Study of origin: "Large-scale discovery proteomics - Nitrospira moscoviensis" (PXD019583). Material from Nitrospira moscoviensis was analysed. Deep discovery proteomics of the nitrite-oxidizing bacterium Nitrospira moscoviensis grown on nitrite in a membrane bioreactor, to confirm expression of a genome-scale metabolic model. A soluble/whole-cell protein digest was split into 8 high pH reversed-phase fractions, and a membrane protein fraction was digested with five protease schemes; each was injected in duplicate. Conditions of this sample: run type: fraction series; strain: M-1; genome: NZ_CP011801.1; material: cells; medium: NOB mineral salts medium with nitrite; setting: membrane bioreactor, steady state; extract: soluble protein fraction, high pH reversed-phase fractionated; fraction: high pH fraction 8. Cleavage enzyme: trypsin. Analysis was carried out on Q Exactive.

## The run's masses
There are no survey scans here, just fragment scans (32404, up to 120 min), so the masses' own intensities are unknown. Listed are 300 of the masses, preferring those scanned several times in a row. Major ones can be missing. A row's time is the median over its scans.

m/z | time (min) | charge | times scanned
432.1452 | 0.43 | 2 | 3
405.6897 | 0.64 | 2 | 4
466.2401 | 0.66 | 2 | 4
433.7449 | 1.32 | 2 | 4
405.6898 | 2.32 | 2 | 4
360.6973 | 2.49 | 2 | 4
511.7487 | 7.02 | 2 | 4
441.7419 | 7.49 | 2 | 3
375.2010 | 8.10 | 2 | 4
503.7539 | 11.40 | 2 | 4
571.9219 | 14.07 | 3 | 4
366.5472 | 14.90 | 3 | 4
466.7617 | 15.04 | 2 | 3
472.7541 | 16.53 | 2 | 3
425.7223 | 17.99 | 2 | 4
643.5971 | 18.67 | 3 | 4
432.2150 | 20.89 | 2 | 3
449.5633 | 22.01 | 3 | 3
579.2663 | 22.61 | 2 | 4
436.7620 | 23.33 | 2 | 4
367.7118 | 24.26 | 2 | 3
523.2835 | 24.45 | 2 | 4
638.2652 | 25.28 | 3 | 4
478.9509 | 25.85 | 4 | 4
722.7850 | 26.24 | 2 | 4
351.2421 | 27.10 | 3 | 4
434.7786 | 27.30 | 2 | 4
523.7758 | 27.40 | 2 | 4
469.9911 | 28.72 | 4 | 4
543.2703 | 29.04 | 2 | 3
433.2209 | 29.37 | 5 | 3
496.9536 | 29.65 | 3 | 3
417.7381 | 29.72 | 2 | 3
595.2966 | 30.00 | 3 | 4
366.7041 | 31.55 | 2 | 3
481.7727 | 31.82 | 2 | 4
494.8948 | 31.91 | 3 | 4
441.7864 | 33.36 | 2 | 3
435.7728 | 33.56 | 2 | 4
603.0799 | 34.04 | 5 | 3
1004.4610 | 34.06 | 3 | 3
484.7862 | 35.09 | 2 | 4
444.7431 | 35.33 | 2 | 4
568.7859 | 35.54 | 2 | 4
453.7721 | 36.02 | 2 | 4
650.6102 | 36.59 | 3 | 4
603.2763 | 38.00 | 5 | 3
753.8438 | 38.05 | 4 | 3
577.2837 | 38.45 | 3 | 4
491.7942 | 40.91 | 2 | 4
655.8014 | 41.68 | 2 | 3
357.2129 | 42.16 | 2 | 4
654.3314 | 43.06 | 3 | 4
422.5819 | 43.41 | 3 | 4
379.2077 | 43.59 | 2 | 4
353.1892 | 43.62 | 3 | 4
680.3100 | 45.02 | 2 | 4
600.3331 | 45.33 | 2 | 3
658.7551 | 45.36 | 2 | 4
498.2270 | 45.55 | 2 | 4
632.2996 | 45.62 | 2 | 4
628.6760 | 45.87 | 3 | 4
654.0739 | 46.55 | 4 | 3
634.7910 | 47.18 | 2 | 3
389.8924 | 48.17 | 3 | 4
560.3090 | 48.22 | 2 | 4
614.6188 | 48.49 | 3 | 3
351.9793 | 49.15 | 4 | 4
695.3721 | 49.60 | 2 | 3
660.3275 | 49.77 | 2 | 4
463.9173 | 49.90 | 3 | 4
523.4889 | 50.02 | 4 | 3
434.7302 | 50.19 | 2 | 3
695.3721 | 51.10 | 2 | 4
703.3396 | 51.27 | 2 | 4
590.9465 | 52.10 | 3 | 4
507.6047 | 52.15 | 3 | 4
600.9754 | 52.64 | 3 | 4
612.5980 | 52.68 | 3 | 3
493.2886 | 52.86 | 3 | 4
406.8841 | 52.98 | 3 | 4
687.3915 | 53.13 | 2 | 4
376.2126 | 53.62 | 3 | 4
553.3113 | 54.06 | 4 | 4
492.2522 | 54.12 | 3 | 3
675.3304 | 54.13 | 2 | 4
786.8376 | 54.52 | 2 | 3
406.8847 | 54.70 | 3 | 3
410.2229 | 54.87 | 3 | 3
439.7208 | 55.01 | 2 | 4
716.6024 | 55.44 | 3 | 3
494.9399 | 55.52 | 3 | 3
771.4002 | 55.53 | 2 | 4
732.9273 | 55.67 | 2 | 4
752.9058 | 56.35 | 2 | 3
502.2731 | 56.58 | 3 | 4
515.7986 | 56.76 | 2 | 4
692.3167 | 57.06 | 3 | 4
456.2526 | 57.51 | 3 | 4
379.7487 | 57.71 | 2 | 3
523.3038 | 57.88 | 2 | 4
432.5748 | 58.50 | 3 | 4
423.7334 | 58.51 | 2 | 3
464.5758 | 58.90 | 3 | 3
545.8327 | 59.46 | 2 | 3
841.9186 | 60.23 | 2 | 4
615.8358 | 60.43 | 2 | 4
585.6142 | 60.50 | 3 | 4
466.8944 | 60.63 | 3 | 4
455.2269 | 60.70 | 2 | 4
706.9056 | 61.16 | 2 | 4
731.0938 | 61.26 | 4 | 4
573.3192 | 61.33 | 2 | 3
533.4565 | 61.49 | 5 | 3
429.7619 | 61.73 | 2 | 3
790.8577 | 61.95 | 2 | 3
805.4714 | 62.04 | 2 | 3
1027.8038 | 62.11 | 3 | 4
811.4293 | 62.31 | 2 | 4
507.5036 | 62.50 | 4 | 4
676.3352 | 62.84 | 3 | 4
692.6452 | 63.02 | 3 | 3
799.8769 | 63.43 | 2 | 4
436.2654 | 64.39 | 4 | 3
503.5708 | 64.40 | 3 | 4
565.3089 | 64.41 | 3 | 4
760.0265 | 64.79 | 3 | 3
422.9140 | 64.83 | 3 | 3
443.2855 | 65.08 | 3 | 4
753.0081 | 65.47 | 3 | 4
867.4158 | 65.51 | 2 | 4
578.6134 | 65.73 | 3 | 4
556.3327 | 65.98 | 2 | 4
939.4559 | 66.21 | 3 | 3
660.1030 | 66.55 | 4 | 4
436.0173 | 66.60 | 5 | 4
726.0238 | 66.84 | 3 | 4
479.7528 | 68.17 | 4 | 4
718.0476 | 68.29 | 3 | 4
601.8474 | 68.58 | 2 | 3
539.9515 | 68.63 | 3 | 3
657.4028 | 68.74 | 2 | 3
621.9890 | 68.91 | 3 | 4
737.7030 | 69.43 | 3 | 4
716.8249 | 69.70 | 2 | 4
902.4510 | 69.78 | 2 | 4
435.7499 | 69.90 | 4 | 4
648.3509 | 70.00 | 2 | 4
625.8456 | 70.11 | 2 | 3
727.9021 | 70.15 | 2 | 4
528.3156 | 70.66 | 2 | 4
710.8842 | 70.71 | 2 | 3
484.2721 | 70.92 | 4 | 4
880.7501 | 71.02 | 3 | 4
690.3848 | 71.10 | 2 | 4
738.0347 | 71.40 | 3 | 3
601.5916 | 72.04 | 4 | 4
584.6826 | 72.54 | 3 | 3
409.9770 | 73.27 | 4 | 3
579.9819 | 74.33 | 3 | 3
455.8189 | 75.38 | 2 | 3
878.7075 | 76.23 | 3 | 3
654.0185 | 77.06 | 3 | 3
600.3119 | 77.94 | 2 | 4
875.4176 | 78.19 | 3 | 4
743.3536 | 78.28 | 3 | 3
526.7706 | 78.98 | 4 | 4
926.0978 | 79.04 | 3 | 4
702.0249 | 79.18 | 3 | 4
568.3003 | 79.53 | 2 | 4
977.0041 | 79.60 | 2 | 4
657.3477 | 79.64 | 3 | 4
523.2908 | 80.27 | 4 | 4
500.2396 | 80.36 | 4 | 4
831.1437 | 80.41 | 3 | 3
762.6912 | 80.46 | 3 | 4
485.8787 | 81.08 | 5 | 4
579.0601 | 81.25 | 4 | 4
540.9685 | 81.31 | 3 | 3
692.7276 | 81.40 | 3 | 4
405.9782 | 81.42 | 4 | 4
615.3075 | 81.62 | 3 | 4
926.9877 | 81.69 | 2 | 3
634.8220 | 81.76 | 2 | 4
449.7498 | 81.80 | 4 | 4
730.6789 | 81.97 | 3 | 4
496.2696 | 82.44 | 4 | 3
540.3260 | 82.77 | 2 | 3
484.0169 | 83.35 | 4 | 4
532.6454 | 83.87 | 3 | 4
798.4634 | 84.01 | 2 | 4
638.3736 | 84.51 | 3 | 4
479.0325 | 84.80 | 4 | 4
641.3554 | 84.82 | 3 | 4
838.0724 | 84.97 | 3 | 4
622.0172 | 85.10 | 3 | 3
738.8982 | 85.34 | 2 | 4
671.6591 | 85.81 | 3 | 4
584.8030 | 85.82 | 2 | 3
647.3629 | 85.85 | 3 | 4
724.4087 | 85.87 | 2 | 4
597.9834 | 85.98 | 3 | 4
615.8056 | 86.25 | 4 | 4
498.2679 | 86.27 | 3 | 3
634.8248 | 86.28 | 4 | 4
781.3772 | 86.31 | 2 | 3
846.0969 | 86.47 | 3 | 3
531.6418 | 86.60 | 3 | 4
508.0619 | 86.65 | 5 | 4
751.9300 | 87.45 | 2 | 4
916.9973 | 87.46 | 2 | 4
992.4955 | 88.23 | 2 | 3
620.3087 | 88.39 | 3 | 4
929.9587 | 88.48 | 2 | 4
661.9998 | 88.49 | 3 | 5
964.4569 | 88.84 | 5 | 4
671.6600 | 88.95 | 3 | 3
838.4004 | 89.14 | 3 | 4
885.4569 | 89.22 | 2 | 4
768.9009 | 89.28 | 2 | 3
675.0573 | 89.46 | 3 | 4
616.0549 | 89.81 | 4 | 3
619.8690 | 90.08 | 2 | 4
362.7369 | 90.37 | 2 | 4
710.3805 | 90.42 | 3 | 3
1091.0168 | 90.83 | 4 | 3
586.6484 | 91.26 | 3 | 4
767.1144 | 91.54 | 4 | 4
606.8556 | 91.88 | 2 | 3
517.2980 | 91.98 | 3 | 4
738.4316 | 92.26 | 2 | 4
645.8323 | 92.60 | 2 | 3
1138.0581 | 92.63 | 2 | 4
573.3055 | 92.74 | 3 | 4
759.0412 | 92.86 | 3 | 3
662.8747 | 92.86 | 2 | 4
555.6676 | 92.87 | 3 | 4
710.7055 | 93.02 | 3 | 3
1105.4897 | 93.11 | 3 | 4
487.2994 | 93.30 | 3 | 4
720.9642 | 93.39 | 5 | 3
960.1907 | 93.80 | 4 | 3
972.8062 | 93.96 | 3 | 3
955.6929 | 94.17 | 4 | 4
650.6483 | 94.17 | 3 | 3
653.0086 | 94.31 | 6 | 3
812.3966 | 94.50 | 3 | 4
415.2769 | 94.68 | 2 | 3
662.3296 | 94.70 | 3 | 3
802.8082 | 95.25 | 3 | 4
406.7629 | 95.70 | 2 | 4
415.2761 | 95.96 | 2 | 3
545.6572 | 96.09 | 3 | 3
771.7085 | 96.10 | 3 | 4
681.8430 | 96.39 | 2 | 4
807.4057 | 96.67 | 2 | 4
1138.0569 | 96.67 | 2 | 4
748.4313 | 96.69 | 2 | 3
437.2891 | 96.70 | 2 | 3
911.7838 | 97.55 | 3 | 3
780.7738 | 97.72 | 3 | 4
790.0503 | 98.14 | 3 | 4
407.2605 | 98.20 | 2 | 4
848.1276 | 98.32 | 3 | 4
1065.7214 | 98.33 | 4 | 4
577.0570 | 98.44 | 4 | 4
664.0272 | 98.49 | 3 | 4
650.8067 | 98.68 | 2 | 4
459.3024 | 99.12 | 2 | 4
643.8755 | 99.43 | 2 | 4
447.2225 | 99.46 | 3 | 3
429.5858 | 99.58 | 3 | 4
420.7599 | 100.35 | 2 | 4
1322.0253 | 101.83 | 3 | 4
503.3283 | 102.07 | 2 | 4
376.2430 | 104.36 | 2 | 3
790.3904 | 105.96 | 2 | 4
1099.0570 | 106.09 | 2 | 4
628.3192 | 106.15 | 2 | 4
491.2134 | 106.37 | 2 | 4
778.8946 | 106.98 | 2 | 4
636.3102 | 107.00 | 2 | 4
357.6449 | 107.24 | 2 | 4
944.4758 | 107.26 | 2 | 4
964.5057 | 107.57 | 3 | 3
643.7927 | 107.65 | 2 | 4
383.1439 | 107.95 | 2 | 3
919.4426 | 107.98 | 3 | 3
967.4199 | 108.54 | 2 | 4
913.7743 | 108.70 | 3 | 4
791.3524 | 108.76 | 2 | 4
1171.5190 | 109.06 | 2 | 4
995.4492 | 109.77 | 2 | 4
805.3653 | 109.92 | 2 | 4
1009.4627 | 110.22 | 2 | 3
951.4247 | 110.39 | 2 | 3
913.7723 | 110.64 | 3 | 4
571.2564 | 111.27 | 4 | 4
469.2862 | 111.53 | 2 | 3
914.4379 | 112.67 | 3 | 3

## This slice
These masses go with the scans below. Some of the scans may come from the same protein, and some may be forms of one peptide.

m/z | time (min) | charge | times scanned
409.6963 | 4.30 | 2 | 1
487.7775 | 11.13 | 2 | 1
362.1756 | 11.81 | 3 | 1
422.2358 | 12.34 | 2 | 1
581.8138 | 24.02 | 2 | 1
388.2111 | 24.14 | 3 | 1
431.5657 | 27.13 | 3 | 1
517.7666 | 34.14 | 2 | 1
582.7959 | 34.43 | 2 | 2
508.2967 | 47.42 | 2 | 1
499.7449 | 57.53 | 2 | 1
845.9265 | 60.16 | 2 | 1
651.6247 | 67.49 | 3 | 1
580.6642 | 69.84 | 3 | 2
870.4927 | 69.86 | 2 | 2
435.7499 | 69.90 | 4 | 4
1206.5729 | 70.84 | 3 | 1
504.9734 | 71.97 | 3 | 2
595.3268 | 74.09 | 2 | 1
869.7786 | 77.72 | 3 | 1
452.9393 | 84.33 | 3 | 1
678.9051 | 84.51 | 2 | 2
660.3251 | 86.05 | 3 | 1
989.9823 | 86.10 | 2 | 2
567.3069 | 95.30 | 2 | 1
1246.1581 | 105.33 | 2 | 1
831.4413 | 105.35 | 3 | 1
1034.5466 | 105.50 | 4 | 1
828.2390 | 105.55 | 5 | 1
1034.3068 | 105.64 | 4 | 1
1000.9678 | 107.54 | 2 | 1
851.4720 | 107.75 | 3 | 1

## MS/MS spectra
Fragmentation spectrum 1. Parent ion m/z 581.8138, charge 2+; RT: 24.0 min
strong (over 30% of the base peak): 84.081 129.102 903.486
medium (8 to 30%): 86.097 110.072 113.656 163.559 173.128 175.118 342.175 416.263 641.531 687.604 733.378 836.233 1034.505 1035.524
Peak assignments: 84.081 is K-NH3 immonium | 86.097 is L/I immonium | 175.118 is y1+ | 416.263 is y3+ | 733.378 is y6+ | 903.486 is y8+
Ranked matches:
1. KMGLSTEQIR: 0.90

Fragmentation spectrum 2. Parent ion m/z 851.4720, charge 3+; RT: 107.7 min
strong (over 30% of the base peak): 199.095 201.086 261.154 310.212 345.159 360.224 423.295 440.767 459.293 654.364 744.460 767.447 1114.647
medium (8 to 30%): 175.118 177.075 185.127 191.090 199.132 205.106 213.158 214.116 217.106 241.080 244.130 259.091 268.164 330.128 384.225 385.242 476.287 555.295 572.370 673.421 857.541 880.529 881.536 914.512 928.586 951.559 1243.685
Peak assignments: no ion series assigned
Ranked matches: unassigned

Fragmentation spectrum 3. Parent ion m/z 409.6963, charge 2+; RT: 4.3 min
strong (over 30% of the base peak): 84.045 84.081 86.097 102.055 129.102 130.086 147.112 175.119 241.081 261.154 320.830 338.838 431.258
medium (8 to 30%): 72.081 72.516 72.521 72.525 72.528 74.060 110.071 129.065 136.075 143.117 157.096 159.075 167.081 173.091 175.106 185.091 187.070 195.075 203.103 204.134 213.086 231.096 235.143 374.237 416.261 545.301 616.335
Peak assignments: 84.045 is E-H2O immonium | 84.081 is K-NH3 immonium | 86.097 is L/I immonium | 102.055 is a1+ | 129.102 is y1-H2O+ | 130.086 is y1-NH3+ | 147.112 is y1+ | 159.075 is internal-EG-CO | 187.070 is internal-EG | 204.134 is y2+ | 231.096 is a2+ | 241.081 is b2-H2O+ | 261.154 is y3+ | 374.237 is y4+ | 431.258 is y5+
Ranked matches:
1. EEEGIGGK: 0.99

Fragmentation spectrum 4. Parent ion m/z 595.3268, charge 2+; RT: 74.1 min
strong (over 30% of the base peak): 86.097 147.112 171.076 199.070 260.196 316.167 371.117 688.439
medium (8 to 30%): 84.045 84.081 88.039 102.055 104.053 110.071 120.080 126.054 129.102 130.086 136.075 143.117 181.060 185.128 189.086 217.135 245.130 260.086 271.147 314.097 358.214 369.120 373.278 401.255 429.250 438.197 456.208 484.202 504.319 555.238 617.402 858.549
Peak assignments: 84.045 is E-H2O immonium | 84.081 is K-NH3 immonium | 86.097 is L/I immonium | 88.039 is D immonium | 102.055 is a1+ | 104.053 is M immonium | 129.102 is y1-H2O+ | 130.086 is y1-NH3+ | 147.112 is y1+ | 185.128 is internal-IA | 189.086 is a2+ | 199.070 is b2-H2O+ | 217.135 is internal-LM-CO | 245.130 is internal-LM | 260.086 is internal-SDG | 260.196 is y2+ | 314.097 is b3-H2O+ | 316.167 is internal-ALM | 358.214 is internal-LMI | 371.117 is b4-H2O+ | 373.278 is y3+ | 429.250 is internal-IALM | 484.202 is b5-H2O+ | 504.319 is y4+ | 555.238 is b6-H2O+ | 617.402 is y5+ | 688.439 is y6+ | 858.549 is y8+
Ranked matches:
1. ESDGIALMILK: 0.99

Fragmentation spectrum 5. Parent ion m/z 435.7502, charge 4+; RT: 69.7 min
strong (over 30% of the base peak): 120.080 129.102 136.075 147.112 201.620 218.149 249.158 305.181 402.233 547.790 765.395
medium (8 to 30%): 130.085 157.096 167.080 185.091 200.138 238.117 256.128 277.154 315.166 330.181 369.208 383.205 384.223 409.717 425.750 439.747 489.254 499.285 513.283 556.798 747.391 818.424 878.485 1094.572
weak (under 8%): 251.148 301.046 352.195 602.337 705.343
Peak assignments: 120.080 is F immonium | 129.102 is y1-H2O+ | 130.085 is y1-NH3+ | 136.075 is Y immonium | 147.112 is y1+ | 157.096 is internal-PS-CO | 167.080 is internal-PS-H2O | 185.091 is internal-PS | 200.138 is y2-H2O+ | 201.620 is y4++ | 218.149 is y2+ | 238.117 is internal-PSA-H2O | 249.158 is a2+ | 251.148 is internal-LH | 256.128 is internal-PSA | 277.154 is b2+ | 305.181 is y3+ | 352.195 is internal-LHT | 383.205 is b6++ | 384.223 is y4-H2O+ | 402.233 is y4+ | 439.747 is b7++ | 489.254 is internal-LHTH | 513.283 is b8++ | 547.790 is b9-H2O++ | 556.798 is b9++ | 747.391 is b6-H2O+ | 765.395 is b6+ | 878.485 is b7+ | 1094.572 is b9-H2O+
Ranked matches:
1. YILHTHLFSLLPSAK: 0.99

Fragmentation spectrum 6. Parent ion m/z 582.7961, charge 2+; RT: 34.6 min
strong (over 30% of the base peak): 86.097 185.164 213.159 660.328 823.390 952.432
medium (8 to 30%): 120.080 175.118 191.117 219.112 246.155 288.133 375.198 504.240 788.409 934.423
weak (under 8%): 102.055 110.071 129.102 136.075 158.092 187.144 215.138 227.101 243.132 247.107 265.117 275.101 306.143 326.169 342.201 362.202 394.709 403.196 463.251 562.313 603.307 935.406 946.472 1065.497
Peak assignments: 86.097 is L/I immonium | 102.055 is E immonium | 136.075 is Y immonium | 158.092 is y1-NH3+ | 175.118 is y1+ | 185.164 is a2+ | 213.159 is b2+ | 215.138 is internal-IE-CO | 243.132 is internal-IE | 246.155 is y2+ | 342.201 is b3+ | 375.198 is y3+ | 403.196 is y7-H2O++ | 504.240 is y4+ | 603.307 is y5+ | 660.328 is y6+ | 823.390 is y7+ | 934.423 is y8-H2O+ | 935.406 is y8-NH3+ | 952.432 is y8+
Ranked matches:
1. VIEYGVEEAR: 0.99
Likely co-fragmented peptide: AFSAPEVTGTGK, 2+, precursor 582.80. Ions: 219.112 is b2+ | 306.143 is b3+ | 362.202 is y4+ | 463.251 is y5+ | 562.313 is y6+ | 788.409 is y8+

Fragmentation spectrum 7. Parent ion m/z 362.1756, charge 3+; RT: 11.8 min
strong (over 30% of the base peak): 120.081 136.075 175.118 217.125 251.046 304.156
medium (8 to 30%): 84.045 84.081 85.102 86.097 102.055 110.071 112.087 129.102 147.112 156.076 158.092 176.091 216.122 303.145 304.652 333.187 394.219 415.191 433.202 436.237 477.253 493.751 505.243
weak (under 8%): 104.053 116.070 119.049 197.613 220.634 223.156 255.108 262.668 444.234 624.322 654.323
Peak assignments: 84.045 is E-H2O immonium | 102.055 is E immonium | 112.087 is R-NH3 immonium | 120.081 is F immonium | 136.075 is Y immonium | 158.092 is y1-NH3+ | 175.118 is y1+ | 303.145 is b2-NH3+ | 304.156 is y2+ | 415.191 is y3-H2O+ | 433.202 is y3+ | 477.253 is a4+ | 505.243 is b4+
Ranked matches:
1. YRGQFEER: 0.99

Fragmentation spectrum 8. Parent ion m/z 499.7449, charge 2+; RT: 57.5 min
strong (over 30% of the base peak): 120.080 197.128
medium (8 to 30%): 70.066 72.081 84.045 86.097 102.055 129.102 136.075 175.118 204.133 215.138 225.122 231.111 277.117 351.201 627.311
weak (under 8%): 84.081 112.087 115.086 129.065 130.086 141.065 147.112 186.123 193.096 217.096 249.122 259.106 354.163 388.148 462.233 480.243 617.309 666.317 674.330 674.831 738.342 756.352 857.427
Peak assignments: 84.045 is E-H2O immonium | 84.081 is K-NH3 immonium | 86.097 is L/I immonium | 102.055 is a1+ | 120.080 is F immonium | 129.102 is y1-H2O+ | 130.086 is y1-NH3+ | 147.112 is y1+ | 186.123 is y2-H2O+ | 204.133 is y2+ | 215.138 is a2+ | 225.122 is b2-H2O+ | 249.122 is internal-EF-CO | 259.106 is internal-EF-H2O | 277.117 is internal-EF | 351.201 is y3+ | 354.163 is b3-H2O+ | 462.233 is y4-H2O+ | 480.243 is y4+ | 627.311 is y5+ | 738.342 is y6-H2O+ | 756.352 is y6+
Ranked matches:
1. ELEFEFGK: 0.99

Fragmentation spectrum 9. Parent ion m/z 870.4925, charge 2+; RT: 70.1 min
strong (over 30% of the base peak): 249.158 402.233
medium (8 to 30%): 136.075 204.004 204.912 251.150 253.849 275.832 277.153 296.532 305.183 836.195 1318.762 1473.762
Same neutral mass as scan 5, at another charge and at about the same time. Recurring here: scan 5's b2+, y3+ and y4+.
Peak assignments: 136.075 is Y immonium | 249.158 is a2+ | 251.150 is internal-LH | 277.153 is b2+ | 305.183 is y3+ | 402.233 is y4+
Ranked matches:
1. YILHTHLFSLLPSAK: 0.60
2. something else: 0.40

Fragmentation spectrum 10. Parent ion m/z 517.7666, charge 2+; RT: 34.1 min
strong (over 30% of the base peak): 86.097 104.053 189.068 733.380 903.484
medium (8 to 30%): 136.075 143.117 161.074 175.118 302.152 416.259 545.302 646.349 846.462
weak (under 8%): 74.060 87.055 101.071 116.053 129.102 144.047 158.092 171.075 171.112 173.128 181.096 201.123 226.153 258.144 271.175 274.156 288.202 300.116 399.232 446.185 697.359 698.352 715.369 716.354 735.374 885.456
Relative to scan 1, the neutral mass is about 128.09 Da lighter. Recurring here: scan 1's y1+, y3+, y6+ and y8+.
Peak assignments: 74.060 is T immonium | 86.097 is L/I immonium | 101.071 is Q immonium | 104.053 is M immonium | 143.117 is internal-GL-CO | 158.092 is y1-NH3+ | 161.074 is a2+ | 171.112 is internal-GL | 173.128 is internal-LS-CO | 175.118 is y1+ | 189.068 is b2+ | 201.123 is internal-LS | 258.144 is internal-GLS | 271.175 is y2-NH3+ | 274.156 is a3+ | 288.202 is y2+ | 302.152 is b3+ | 399.232 is y3-NH3+ | 416.259 is y3+ | 446.185 is internal-STEQ | 545.302 is y4+ | 646.349 is y5+ | 715.369 is y6-H2O+ | 716.354 is y6-NH3+ | 733.380 is y6+ | 846.462 is y7+ | 903.484 is y8+
Ranked matches:
1. MGLSTEQIR: 0.99

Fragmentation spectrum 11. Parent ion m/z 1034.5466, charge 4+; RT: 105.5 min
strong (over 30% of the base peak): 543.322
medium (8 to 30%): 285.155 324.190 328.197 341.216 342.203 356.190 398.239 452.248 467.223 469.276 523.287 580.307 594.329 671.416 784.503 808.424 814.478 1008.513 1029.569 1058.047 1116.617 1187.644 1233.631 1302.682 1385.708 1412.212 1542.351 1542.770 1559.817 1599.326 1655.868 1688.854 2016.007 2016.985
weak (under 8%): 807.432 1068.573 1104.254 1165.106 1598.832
Peak assignments: 285.155 is internal-GNI | 324.190 is b3-H2O+ | 341.216 is internal-IVQ | 342.203 is b3+ | 356.190 is internal-VQAG | 398.239 is internal-GNII | 452.248 is b4-H2O+ | 523.287 is b5-H2O+ | 543.322 is y5+ | 580.307 is b6-H2O+ | 594.329 is y11++ | 671.416 is y6+ | 784.503 is y7+ | 807.432 is b8-H2O+ | 808.424 is b8-NH3+ | 1008.513 is y21++ | 1029.569 is y9+ | 1058.047 is y22++ | 1116.617 is y10+ | 1165.106 is y24++ | 1187.644 is y11+ | 1233.631 is y25++ | 1302.682 is y12+ | 1412.212 is y28++ | 1542.770 is y15-NH3+ | 1559.817 is y15+ | 1598.832 is y31++ | 1599.326 is y31++ iso1 | 1688.854 is y16+ | 2016.007 is y21+
Ranked matches:
1. EIVQAGNIIIFIDELHTLVGAGAAEGSIDASNMLKPALSR picked at isotope +1: 0.85
2. something else: 0.15

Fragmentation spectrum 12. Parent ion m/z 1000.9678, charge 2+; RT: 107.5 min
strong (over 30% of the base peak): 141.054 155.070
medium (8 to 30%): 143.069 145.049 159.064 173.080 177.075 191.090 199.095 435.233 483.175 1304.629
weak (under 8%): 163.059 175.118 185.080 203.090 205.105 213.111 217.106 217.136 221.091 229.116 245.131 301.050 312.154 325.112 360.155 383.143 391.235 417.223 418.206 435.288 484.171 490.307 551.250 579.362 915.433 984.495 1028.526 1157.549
Peak assignments: 175.118 is y1+ | 221.091 is b2+ | 417.223 is y3-H2O+ | 418.206 is y3-NH3+ | 435.233 is y3+ | 915.433 is y7+ | 1028.526 is y8+ | 1157.549 is y9+
Ranked matches:
1. YGFDTIFEIFAFDPYR: 0.90

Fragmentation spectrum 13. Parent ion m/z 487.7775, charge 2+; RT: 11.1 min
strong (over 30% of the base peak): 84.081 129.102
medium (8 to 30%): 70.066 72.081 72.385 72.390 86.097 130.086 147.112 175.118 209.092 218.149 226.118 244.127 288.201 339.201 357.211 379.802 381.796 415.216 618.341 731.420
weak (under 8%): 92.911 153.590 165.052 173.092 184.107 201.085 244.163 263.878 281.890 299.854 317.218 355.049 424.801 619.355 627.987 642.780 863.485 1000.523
Peak assignments: 72.081 is V immonium | 84.081 is K-NH3 immonium | 86.097 is L/I immonium | 129.102 is y1-H2O+ | 130.086 is y1-NH3+ | 147.112 is y1+ | 218.149 is y2+ | 226.118 is b2-H2O+ | 244.127 is b2+ | 317.218 is y3+ | 339.201 is b3-H2O+ | 357.211 is b3+ | 415.216 is internal-LETA | 618.341 is y6+ | 731.420 is y7+
Ranked matches:
1. DKLETAVAK: 0.99

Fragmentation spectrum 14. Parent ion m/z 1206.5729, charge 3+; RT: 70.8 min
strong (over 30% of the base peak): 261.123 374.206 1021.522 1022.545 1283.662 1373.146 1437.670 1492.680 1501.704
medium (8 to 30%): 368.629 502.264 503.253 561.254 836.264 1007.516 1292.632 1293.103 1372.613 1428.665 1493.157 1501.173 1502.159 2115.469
Peak assignments: 374.206 is internal-PYL | 502.264 is y9-H2O++ | 503.253 is b4+ | 561.254 is y5+ | 1021.522 is y9+ | 1283.662 is y11+ | 1292.632 is y23++ | 1372.613 is y24++ | 1428.665 is y25-NH3++ | 1492.680 is y26-NH3++ | 1501.173 is y26++
Ranked matches:
1. LEPYLQEC[Carbamidomethyl]GYSTYHTGPTHVYVPHLIGEEAR picked at isotope +1: 0.60
2. something else: 0.40

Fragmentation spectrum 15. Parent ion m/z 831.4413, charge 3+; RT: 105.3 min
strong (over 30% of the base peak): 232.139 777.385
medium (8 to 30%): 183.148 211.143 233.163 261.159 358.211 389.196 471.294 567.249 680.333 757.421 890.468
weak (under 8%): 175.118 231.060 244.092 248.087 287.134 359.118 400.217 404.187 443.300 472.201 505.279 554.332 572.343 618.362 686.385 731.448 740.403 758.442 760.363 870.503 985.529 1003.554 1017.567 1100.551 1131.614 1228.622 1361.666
Peak assignments: 175.118 is y1+ | 183.148 is internal-IP-CO | 211.143 is internal-IP | 231.060 is internal-DD | 232.139 is y2+ | 233.163 is a2+ | 244.092 is internal-DQ | 261.159 is b2+ | 287.134 is internal-TNA | 358.211 is b3+ | 359.118 is internal-DDQ | 389.196 is y7++ | 400.217 is internal-ITNA | 404.187 is y4+ | 443.300 is a4+ | 471.294 is b4+ | 472.201 is internal-IDDQ | 567.249 is y5+ | 572.343 is internal-PLFIT | 618.362 is b5+ | 680.333 is y6+ | 686.385 is internal-PLFITN | 731.448 is b6+ | 760.363 is y7-NH3+ | 777.385 is y7+ | 890.468 is y8+ | 1003.554 is y9+ | 1017.567 is b9+ | 1131.614 is y10+ | 1228.622 is y11-H2O+ | 1361.666 is y12+
Ranked matches:
1. FIPLFITNAIDDQLLPLYGDGR picked at isotope +1: 0.98

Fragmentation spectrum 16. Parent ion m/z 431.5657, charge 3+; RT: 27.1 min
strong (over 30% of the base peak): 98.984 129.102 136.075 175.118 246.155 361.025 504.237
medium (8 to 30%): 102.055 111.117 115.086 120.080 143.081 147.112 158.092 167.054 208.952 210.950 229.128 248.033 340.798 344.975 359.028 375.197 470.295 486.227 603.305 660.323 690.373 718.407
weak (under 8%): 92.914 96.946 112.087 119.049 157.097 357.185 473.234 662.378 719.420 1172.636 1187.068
Relative to scan 6, the neutral mass is about 128.10 Da heavier. Shared peaks include scan 6's y1+, y2+, y3+, y4+, y5+ and y6+. Moved by the same mass: that scan's b3+ to 470.295 (b4+ here).
Peak assignments: 102.055 is E immonium | 112.087 is R-NH3 immonium | 129.102 is internal-GV-CO | 136.075 is Y immonium | 157.097 is internal-GV | 158.092 is y1-NH3+ | 175.118 is y1+ | 229.128 is y2-NH3+ | 246.155 is y2+ | 357.185 is y3-H2O+ | 375.197 is y3+ | 470.295 is b4+ | 486.227 is y4-H2O+ | 504.237 is y4+ | 603.305 is y5+ | 660.323 is y6+ | 690.373 is b6+
Ranked matches:
1. KVIEYGVEEAR: 0.99

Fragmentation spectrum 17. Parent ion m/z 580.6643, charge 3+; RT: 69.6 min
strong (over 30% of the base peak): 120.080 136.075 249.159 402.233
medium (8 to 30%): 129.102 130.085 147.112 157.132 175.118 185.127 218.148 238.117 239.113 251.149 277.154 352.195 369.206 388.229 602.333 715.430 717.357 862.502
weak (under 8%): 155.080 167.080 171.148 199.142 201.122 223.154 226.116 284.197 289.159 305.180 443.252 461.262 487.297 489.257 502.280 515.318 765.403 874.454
Same neutral mass as scan 5, at another charge and at about the same time. The peaks in common include scan 5's b2+, b6+, y1+, y2+, y3+ and y4+.
Peak assignments: 120.080 is F immonium | 129.102 is y1-H2O+ | 130.085 is y1-NH3+ | 136.075 is Y immonium | 147.112 is y1+ | 201.122 is y2-NH3+ | 218.148 is y2+ | 223.154 is internal-LH-CO | 239.113 is internal-HT | 249.159 is a2+ | 251.149 is internal-LH | 277.154 is b2+ | 305.180 is y3+ | 352.195 is internal-LHT | 402.233 is y4+ | 489.257 is internal-LHTH | 515.318 is y5+ | 715.430 is y7+ | 765.403 is b6+ | 862.502 is y8+
Ranked matches:
1. YILHTHLFSLLPSAK: 0.99

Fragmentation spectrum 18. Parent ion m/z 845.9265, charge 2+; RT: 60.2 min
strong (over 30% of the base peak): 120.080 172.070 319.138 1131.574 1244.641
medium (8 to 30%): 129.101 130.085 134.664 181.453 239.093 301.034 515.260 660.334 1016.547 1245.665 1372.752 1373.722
Peak assignments: 120.080 is F immonium | 129.101 is y1-H2O+ | 130.085 is y1-NH3+ | 172.070 is b2+ | 319.138 is b3+ | 660.334 is y5+ | 1016.547 is y8+ | 1131.574 is y9+
Ranked matches:
1. NGFQIDVTRPTWEK: 0.90

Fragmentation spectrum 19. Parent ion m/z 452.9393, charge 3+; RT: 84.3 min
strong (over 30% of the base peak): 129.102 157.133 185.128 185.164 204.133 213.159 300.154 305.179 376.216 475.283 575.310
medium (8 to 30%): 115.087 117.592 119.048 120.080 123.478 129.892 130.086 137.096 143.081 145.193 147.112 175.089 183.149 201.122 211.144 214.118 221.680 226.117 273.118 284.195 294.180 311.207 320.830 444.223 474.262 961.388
Peak assignments: 129.102 is y1-H2O+ | 130.086 is y1-NH3+ | 147.112 is y1+ | 185.164 is a2+ | 213.159 is b2+ | 284.195 is b3+ | 300.154 is internal-ALD | 305.179 is y3+ | 376.216 is y4+ | 475.283 is y5+
Ranked matches:
1. VIALDLGSLVAGTK: 0.90
Likely co-fragmented peptide: AAAMVLIITGNVGK, 3+, precursor 453.26. Ions: 143.081 is b2+ | 204.133 is y2+ | 214.118 is b3+ | 444.223 is b5+ | 474.262 is y5+ | 575.310 is y6+

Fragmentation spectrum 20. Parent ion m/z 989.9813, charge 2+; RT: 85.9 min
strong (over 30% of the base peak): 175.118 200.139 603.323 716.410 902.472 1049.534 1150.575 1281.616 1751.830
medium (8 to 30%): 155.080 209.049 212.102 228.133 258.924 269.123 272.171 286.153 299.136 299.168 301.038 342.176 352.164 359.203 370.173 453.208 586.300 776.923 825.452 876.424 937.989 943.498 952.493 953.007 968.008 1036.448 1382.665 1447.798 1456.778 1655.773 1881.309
Peak assignments: 155.080 is internal-PG | 175.118 is y1+ | 200.139 is a2+ | 212.102 is internal-PGG | 228.133 is b2+ | 269.123 is internal-PGGG | 272.171 is y2+ | 342.176 is y3-NH3+ | 359.203 is y3+ | 586.300 is y5-NH3+ | 603.323 is y5+ | 716.410 is y6+ | 876.424 is y17++ | 902.472 is y8+ | 1049.534 is y9+ | 1150.575 is y10+ | 1281.616 is y11+ | 1382.665 is y12+ | 1751.830 is y17+
Ranked matches:
1. NLPGGGTTMTFGEIPFSPR: 0.99

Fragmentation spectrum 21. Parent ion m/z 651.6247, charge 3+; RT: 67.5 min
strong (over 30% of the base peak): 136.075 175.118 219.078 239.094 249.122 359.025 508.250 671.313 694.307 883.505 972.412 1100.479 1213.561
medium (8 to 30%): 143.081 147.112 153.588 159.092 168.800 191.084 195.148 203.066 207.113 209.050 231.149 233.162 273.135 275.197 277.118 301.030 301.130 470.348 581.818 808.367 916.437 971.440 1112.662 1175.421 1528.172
Peak assignments: 136.075 is Y immonium | 175.118 is y1+ | 508.250 is y4+ | 671.313 is y5+ | 808.367 is y6+ | 971.440 is y7+ | 1100.479 is y8+ | 1213.561 is y9+
Ranked matches:
1. KFSDMMIEYHYGFER: 0.99

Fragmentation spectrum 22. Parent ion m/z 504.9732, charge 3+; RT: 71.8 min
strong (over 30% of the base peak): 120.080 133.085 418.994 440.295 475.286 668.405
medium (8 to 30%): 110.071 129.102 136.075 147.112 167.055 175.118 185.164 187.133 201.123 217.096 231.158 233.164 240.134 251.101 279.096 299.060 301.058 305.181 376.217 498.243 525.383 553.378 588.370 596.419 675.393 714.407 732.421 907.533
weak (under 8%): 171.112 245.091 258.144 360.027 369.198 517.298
Against scan 19, the neutral mass is about 156.10 Da heavier. The peaks in common include scan 19's y1+, y3+, y4+ and y5+. Shifted by that mass: scan 19's b3+ to 440.295 (b4+ here).
Peak assignments: 120.080 is b2-NH3++ | 129.102 is y1-H2O+ | 147.112 is y1+ | 171.112 is internal-LG | 201.123 is internal-SL | 240.134 is internal-LGS-H2O | 258.144 is internal-LGS | 305.181 is y3+ | 376.217 is y4+ | 440.295 is b4+ | 475.286 is y5+ | 525.383 is a5+ | 553.378 is b5+ | 588.370 is y6+ | 668.405 is b6+ | 675.393 is y7+ | 714.407 is y8-H2O+ | 732.421 is y8+ | 907.533 is b9-H2O+
Ranked matches:
1. RVIALDLGSLVAGTK: 0.99

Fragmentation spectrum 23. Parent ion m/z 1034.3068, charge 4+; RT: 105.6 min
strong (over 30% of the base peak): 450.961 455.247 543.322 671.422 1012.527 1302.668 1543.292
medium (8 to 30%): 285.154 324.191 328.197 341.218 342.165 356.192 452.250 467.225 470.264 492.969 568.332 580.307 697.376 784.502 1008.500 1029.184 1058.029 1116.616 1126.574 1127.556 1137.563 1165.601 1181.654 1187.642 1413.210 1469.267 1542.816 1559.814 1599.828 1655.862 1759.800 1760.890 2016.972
Peak assignments: 285.154 is internal-GNI | 324.191 is b3-H2O+ | 341.218 is internal-IVQ | 356.192 is internal-VQAG | 452.250 is b4-H2O+ | 470.264 is b4+ | 543.322 is y5+ | 580.307 is b6-H2O+ | 671.422 is y6+ | 784.502 is y7+ | 1008.500 is y21++ | 1058.029 is y22++ | 1116.616 is y10+ | 1181.654 is b11-NH3+ | 1187.642 is y11+ | 1302.668 is y12+ | 1542.816 is y15-NH3+ | 1559.814 is y15+
Ranked matches:
1. EIVQAGNIIIFIDELHTLVGAGAAEGSIDASNMLKPALSR: 0.90

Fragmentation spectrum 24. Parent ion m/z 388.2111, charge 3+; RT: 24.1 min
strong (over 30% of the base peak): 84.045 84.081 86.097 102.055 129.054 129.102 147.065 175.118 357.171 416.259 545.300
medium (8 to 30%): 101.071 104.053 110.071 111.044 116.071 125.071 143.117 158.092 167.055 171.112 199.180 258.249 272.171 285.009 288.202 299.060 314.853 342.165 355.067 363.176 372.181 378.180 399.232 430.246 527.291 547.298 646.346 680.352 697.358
Relative to scan 10, this peptide measures about 128.09 Da heavier. The peaks in common include scan 10's y1+, y2+, y3+, y4+ and y5+. Shifted by that mass: that scan's b3+ to 430.246 (b4+ here).
Peak assignments: 84.045 is E-H2O immonium | 84.081 is K-NH3 immonium | 86.097 is L/I immonium | 101.071 is Q immonium | 102.055 is E immonium | 104.053 is M immonium | 158.092 is y1-NH3+ | 175.118 is y1+ | 288.202 is y2+ | 399.232 is y3-NH3+ | 416.259 is y3+ | 430.246 is b4+ | 527.291 is y4-H2O+ | 545.300 is y4+ | 646.346 is y5+
Ranked matches:
1. KMGLSTEQIR: 0.99

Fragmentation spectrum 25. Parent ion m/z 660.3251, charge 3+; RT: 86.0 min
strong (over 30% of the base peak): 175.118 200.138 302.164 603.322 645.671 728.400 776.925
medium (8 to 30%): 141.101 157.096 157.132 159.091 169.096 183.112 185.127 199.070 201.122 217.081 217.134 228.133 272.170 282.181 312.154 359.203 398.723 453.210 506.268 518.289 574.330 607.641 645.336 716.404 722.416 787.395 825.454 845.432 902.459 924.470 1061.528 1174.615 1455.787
The same neutral mass as scan 20, in a different charge state and at about the same time. Recurring here: scan 20's b2+, y1+, y2+, y3+, y5+, y6+ and y8+.
Peak assignments: 175.118 is y1+ | 200.138 is a2+ | 228.133 is b2+ | 272.170 is y2+ | 302.164 is y5++ | 359.203 is y3+ | 506.268 is y4+ | 603.322 is y5+ | 716.404 is y6+ | 902.459 is y8+
Ranked matches:
1. NLPGGGTTMTFGEIPFSPR: 0.90
Likely co-fragmented peptide: DTLPPPALLHSDLSLSFR, 3+, precursor 660.36. Ions: 217.081 is b2+ | 722.416 is y6+ | 924.470 is y8+ | 1061.528 is y9+ | 1174.615 is y10+ | 1455.787 is y13+

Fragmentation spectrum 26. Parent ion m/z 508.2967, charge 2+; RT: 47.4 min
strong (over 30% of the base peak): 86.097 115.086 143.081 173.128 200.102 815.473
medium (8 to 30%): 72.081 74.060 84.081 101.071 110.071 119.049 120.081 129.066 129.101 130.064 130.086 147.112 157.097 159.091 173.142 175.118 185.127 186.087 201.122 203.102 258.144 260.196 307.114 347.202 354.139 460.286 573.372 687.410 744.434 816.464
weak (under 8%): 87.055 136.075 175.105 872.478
Peak assignments: 74.060 is T immonium | 86.097 is L/I immonium | 87.055 is N immonium | 101.071 is internal-GA-CO | 129.066 is internal-GA | 173.128 is a2+ | 175.118 is y1+ | 186.087 is internal-AN | 201.122 is b2+ | 258.144 is b3+ | 347.202 is y3+ | 460.286 is y4+ | 573.372 is y5+ | 687.410 is y6+ | 815.473 is y8+
Ranked matches:
1. SLGANLLTAR: 0.99

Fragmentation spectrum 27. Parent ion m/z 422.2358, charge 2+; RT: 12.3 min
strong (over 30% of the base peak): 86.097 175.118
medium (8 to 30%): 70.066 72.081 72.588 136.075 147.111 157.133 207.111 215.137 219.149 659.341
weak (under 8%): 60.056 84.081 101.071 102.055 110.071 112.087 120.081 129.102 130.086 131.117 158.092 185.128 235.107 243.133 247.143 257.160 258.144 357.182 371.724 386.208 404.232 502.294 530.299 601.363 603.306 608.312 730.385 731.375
Peak assignments: 86.097 is L/I immonium | 101.071 is Q immonium | 102.055 is E immonium | 112.087 is R-NH3 immonium | 157.133 is a2+ | 158.092 is y1-NH3+ | 175.118 is y1+ | 185.128 is b2+ | 357.182 is y6-NH3++ | 530.299 is y4+ | 659.341 is y5+ | 730.385 is y6+
Ranked matches:
1. LAEQNIR: 0.99

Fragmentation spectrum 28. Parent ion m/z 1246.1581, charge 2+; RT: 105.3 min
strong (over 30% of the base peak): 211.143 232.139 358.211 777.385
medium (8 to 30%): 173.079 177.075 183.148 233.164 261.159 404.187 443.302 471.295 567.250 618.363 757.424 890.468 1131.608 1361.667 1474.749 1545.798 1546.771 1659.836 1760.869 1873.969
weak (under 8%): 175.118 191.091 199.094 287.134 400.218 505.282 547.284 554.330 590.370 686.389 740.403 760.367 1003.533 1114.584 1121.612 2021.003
Peak assignments: 175.118 is y1+ | 183.148 is internal-IP-CO | 211.143 is internal-IP | 232.139 is y2+ | 233.164 is a2+ | 261.159 is b2+ | 287.134 is internal-TNA | 358.211 is b3+ | 400.218 is internal-ITNA | 404.187 is y4+ | 443.302 is a4+ | 471.295 is b4+ | 567.250 is y5+ | 590.370 is a5+ | 618.363 is b5+ | 686.389 is internal-PLFITN | 760.367 is y7-NH3+ | 777.385 is y7+ | 890.468 is y8+ | 1114.584 is y10-NH3+ | 1131.608 is y10+ | 1361.667 is y12+ | 1474.749 is y13+ | 1545.798 is y14+ | 1659.836 is y15+ | 1760.869 is y16+ | 1873.969 is y17+
Ranked matches:
1. FIPLFITNAIDDQLLPLYGDGR: 0.99

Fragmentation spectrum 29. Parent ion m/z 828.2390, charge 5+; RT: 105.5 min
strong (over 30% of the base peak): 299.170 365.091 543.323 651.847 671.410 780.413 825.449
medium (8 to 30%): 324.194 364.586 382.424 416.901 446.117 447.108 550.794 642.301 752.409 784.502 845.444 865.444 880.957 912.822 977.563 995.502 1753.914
Peak assignments: 299.170 is internal-VQA | 324.194 is b3-H2O+ | 543.323 is y5+ | 651.847 is y12++ | 671.410 is y6+ | 780.413 is y15++ | 784.502 is y7+ | 825.449 is b8+
Ranked matches:
1. EIVQAGNIIIFIDELHTLVGAGAAEGSIDASNMLKPALSR picked at isotope +3: 0.45
2. EIVQAGN[Deamidated]IIIFIDELHTLVGAGAAEGSIDASNMLKPALSR picked at isotope +2: 0.10
3. something else: 0.45

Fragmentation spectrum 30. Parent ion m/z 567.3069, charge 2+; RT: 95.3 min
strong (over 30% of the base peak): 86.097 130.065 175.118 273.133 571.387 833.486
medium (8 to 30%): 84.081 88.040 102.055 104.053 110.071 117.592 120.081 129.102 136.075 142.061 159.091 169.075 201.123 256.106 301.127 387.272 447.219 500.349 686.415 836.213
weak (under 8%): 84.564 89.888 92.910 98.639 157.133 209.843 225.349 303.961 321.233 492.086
Peak assignments: 86.097 is L/I immonium | 88.040 is D immonium | 120.081 is F immonium | 159.091 is W immonium | 175.118 is y1+ | 273.133 is a2+ | 301.127 is b2+ | 387.272 is y3+ | 447.219 is internal-FDAL | 500.349 is y4+ | 571.387 is y5+ | 686.415 is y6+ | 833.486 is y7+
Ranked matches:
1. NWFDALLVR: 0.99

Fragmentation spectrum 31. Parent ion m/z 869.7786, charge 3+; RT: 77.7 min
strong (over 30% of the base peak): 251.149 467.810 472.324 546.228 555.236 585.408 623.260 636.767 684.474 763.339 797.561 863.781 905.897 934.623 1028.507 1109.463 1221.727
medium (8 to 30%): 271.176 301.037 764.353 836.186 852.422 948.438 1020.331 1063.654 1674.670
Peak assignments: 251.149 is internal-HL | 271.176 is y2-NH3+ | 467.810 is y8++ | 472.324 is y4+ | 546.228 is b9-H2O++ | 555.236 is b9++ | 585.408 is y5+ | 636.767 is b10++ | 684.474 is y6+ | 763.339 is b13-H2O++ | 797.561 is y7+ | 863.781 is precursor-NH3+++ | 934.623 is y8+ | 1063.654 is y9+ | 1109.463 is b9+ | 1221.727 is y11+
Ranked matches:
1. EEAERHQNDYLGTEHLVLAILR picked at isotope +1: 0.90

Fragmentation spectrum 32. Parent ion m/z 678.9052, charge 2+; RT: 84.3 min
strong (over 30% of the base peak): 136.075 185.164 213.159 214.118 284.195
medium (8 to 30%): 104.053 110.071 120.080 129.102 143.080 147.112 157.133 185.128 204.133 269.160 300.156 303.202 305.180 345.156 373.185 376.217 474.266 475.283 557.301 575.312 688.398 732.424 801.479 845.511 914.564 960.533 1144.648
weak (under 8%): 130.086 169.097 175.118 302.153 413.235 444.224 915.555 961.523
Same neutral mass as scan 19, in a different charge state and at about the same time. Recurring here: that scan's b2+, b3+, y1+, y3+, y4+ and y5+.
Peak assignments: 129.102 is y1-H2O+ | 130.086 is y1-NH3+ | 147.112 is y1+ | 157.133 is internal-IA-CO | 185.128 is internal-IA | 185.164 is a2+ | 213.159 is b2+ | 284.195 is b3+ | 300.156 is internal-ALD | 305.180 is y3+ | 376.217 is y4+ | 413.235 is internal-IALD | 475.283 is y5+ | 732.424 is y8+ | 845.511 is y9+ | 960.533 is y10+ | 1144.648 is y12+
Ranked matches:
1. VIALDLGSLVAGTK: 0.99
Likely co-fragmented peptide: AAAMVLIITGNVGK, 2+, precursor 679.39. Ions: 143.080 is b2+ | 204.133 is y2+ | 214.118 is b3+ | 303.202 is y3+ | 345.156 is b4+ | 444.224 is b5+ | 474.266 is y5+ | 575.312 is y6+ | 688.398 is y7+ | 801.479 is y8+ | 914.564 is y9+

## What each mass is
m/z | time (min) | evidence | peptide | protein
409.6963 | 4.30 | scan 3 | EEEGIGGK | clpC
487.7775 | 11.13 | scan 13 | DKLETAVAK | Putative Outer membrane chaperone Skp (Modular protein) (A0A0K2GG71)
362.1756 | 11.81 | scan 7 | YRGQFEER | clpC
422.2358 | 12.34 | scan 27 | LAEQNIR | Putative SAM-dependent methyltransferase (A0A0K2GGA7)
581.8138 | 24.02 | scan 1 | KMGLSTEQIR | clpC
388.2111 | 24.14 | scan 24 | KMGLSTEQIR | clpC
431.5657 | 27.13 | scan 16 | KVIEYGVEEAR | clpC
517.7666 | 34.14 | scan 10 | MGLSTEQIR | clpC
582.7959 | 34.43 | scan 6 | VIEYGVEEAR | clpC
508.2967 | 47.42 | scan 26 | SLGANLLTAR | clpC
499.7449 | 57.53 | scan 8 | ELEFEFGK | Putative SAM-dependent methyltransferase (A0A0K2GGA7)
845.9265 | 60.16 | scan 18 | NGFQIDVTRPTWEK | Putative SAM-dependent methyltransferase (A0A0K2GGA7)
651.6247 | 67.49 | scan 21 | KFSDMMIEYHYGFER | Putative SAM-dependent methyltransferase (A0A0K2GGA7)
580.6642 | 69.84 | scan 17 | YILHTHLFSLLPSAK | Putative SAM-dependent methyltransferase (A0A0K2GGA7)
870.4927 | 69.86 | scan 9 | YILHTHLFSLLPSAK (uncertain) | Putative SAM-dependent methyltransferase (A0A0K2GGA7), if the peptide is right
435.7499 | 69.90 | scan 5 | YILHTHLFSLLPSAK | Putative SAM-dependent methyltransferase (A0A0K2GGA7)
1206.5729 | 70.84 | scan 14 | LEPYLQEC[Carbamidomethyl]GYSTYHTGPTHVYVPHLIGEEAR picked at isotope +1 (uncertain) | Putative SAM-dependent methyltransferase (A0A0K2GGA7), if the peptide is right
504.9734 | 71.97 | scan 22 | RVIALDLGSLVAGTK | clpC
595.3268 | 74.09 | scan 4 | ESDGIALMILK | clpC
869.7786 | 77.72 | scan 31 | EEAERHQNDYLGTEHLVLAILR picked at isotope +1 | clpC
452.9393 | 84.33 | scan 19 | VIALDLGSLVAGTK | clpC
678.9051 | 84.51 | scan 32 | VIALDLGSLVAGTK | clpC
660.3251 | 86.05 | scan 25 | NLPGGGTTMTFGEIPFSPR | clpC
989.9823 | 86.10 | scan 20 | NLPGGGTTMTFGEIPFSPR | clpC
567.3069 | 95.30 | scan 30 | NWFDALLVR | Putative SAM-dependent methyltransferase (A0A0K2GGA7)
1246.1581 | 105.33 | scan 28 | FIPLFITNAIDDQLLPLYGDGR | rmlB
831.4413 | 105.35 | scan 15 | FIPLFITNAIDDQLLPLYGDGR picked at isotope +1 | rmlB
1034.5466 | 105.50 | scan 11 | EIVQAGNIIIFIDELHTLVGAGAAEGSIDASNMLKPALSR picked at isotope +1 | clpC
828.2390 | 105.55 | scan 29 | EIVQAGNIIIFIDELHTLVGAGAAEGSIDASNMLKPALSR picked at isotope +3 (only a guess) | clpC, if the peptide is right
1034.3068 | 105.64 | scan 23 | EIVQAGNIIIFIDELHTLVGAGAAEGSIDASNMLKPALSR | clpC
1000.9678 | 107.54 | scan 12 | YGFDTIFEIFAFDPYR | Putative SAM-dependent methyltransferase (A0A0K2GGA7)
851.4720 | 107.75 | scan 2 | no label | -

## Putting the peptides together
- Scans 1, 3, 4, 6, 7, 10, 11, 16, 19, 20, 22, 23, 24, 25, 26, 31 and 32: 13 peptides of Negative regulator of genetic competence ClpC/MecB (clpC, A0A0K2GD33). These scans cover residues 18-60, 66-84, 87-97, 116-123, 127-136, 235-257 and 264-303 of its 808 residues. Scan 29 may belong here too.
- Scans 5, 8, 12, 17, 18, 21, 27 and 30: 7 peptides of Putative SAM-dependent methyltransferase (NITMOv2_3497, A0A0K2GGA7). These scans cover residues 31-39, 52-80, 94-117, 164-170 and 256-270 of its 314 residues. Scans 9 and 14 may belong here too.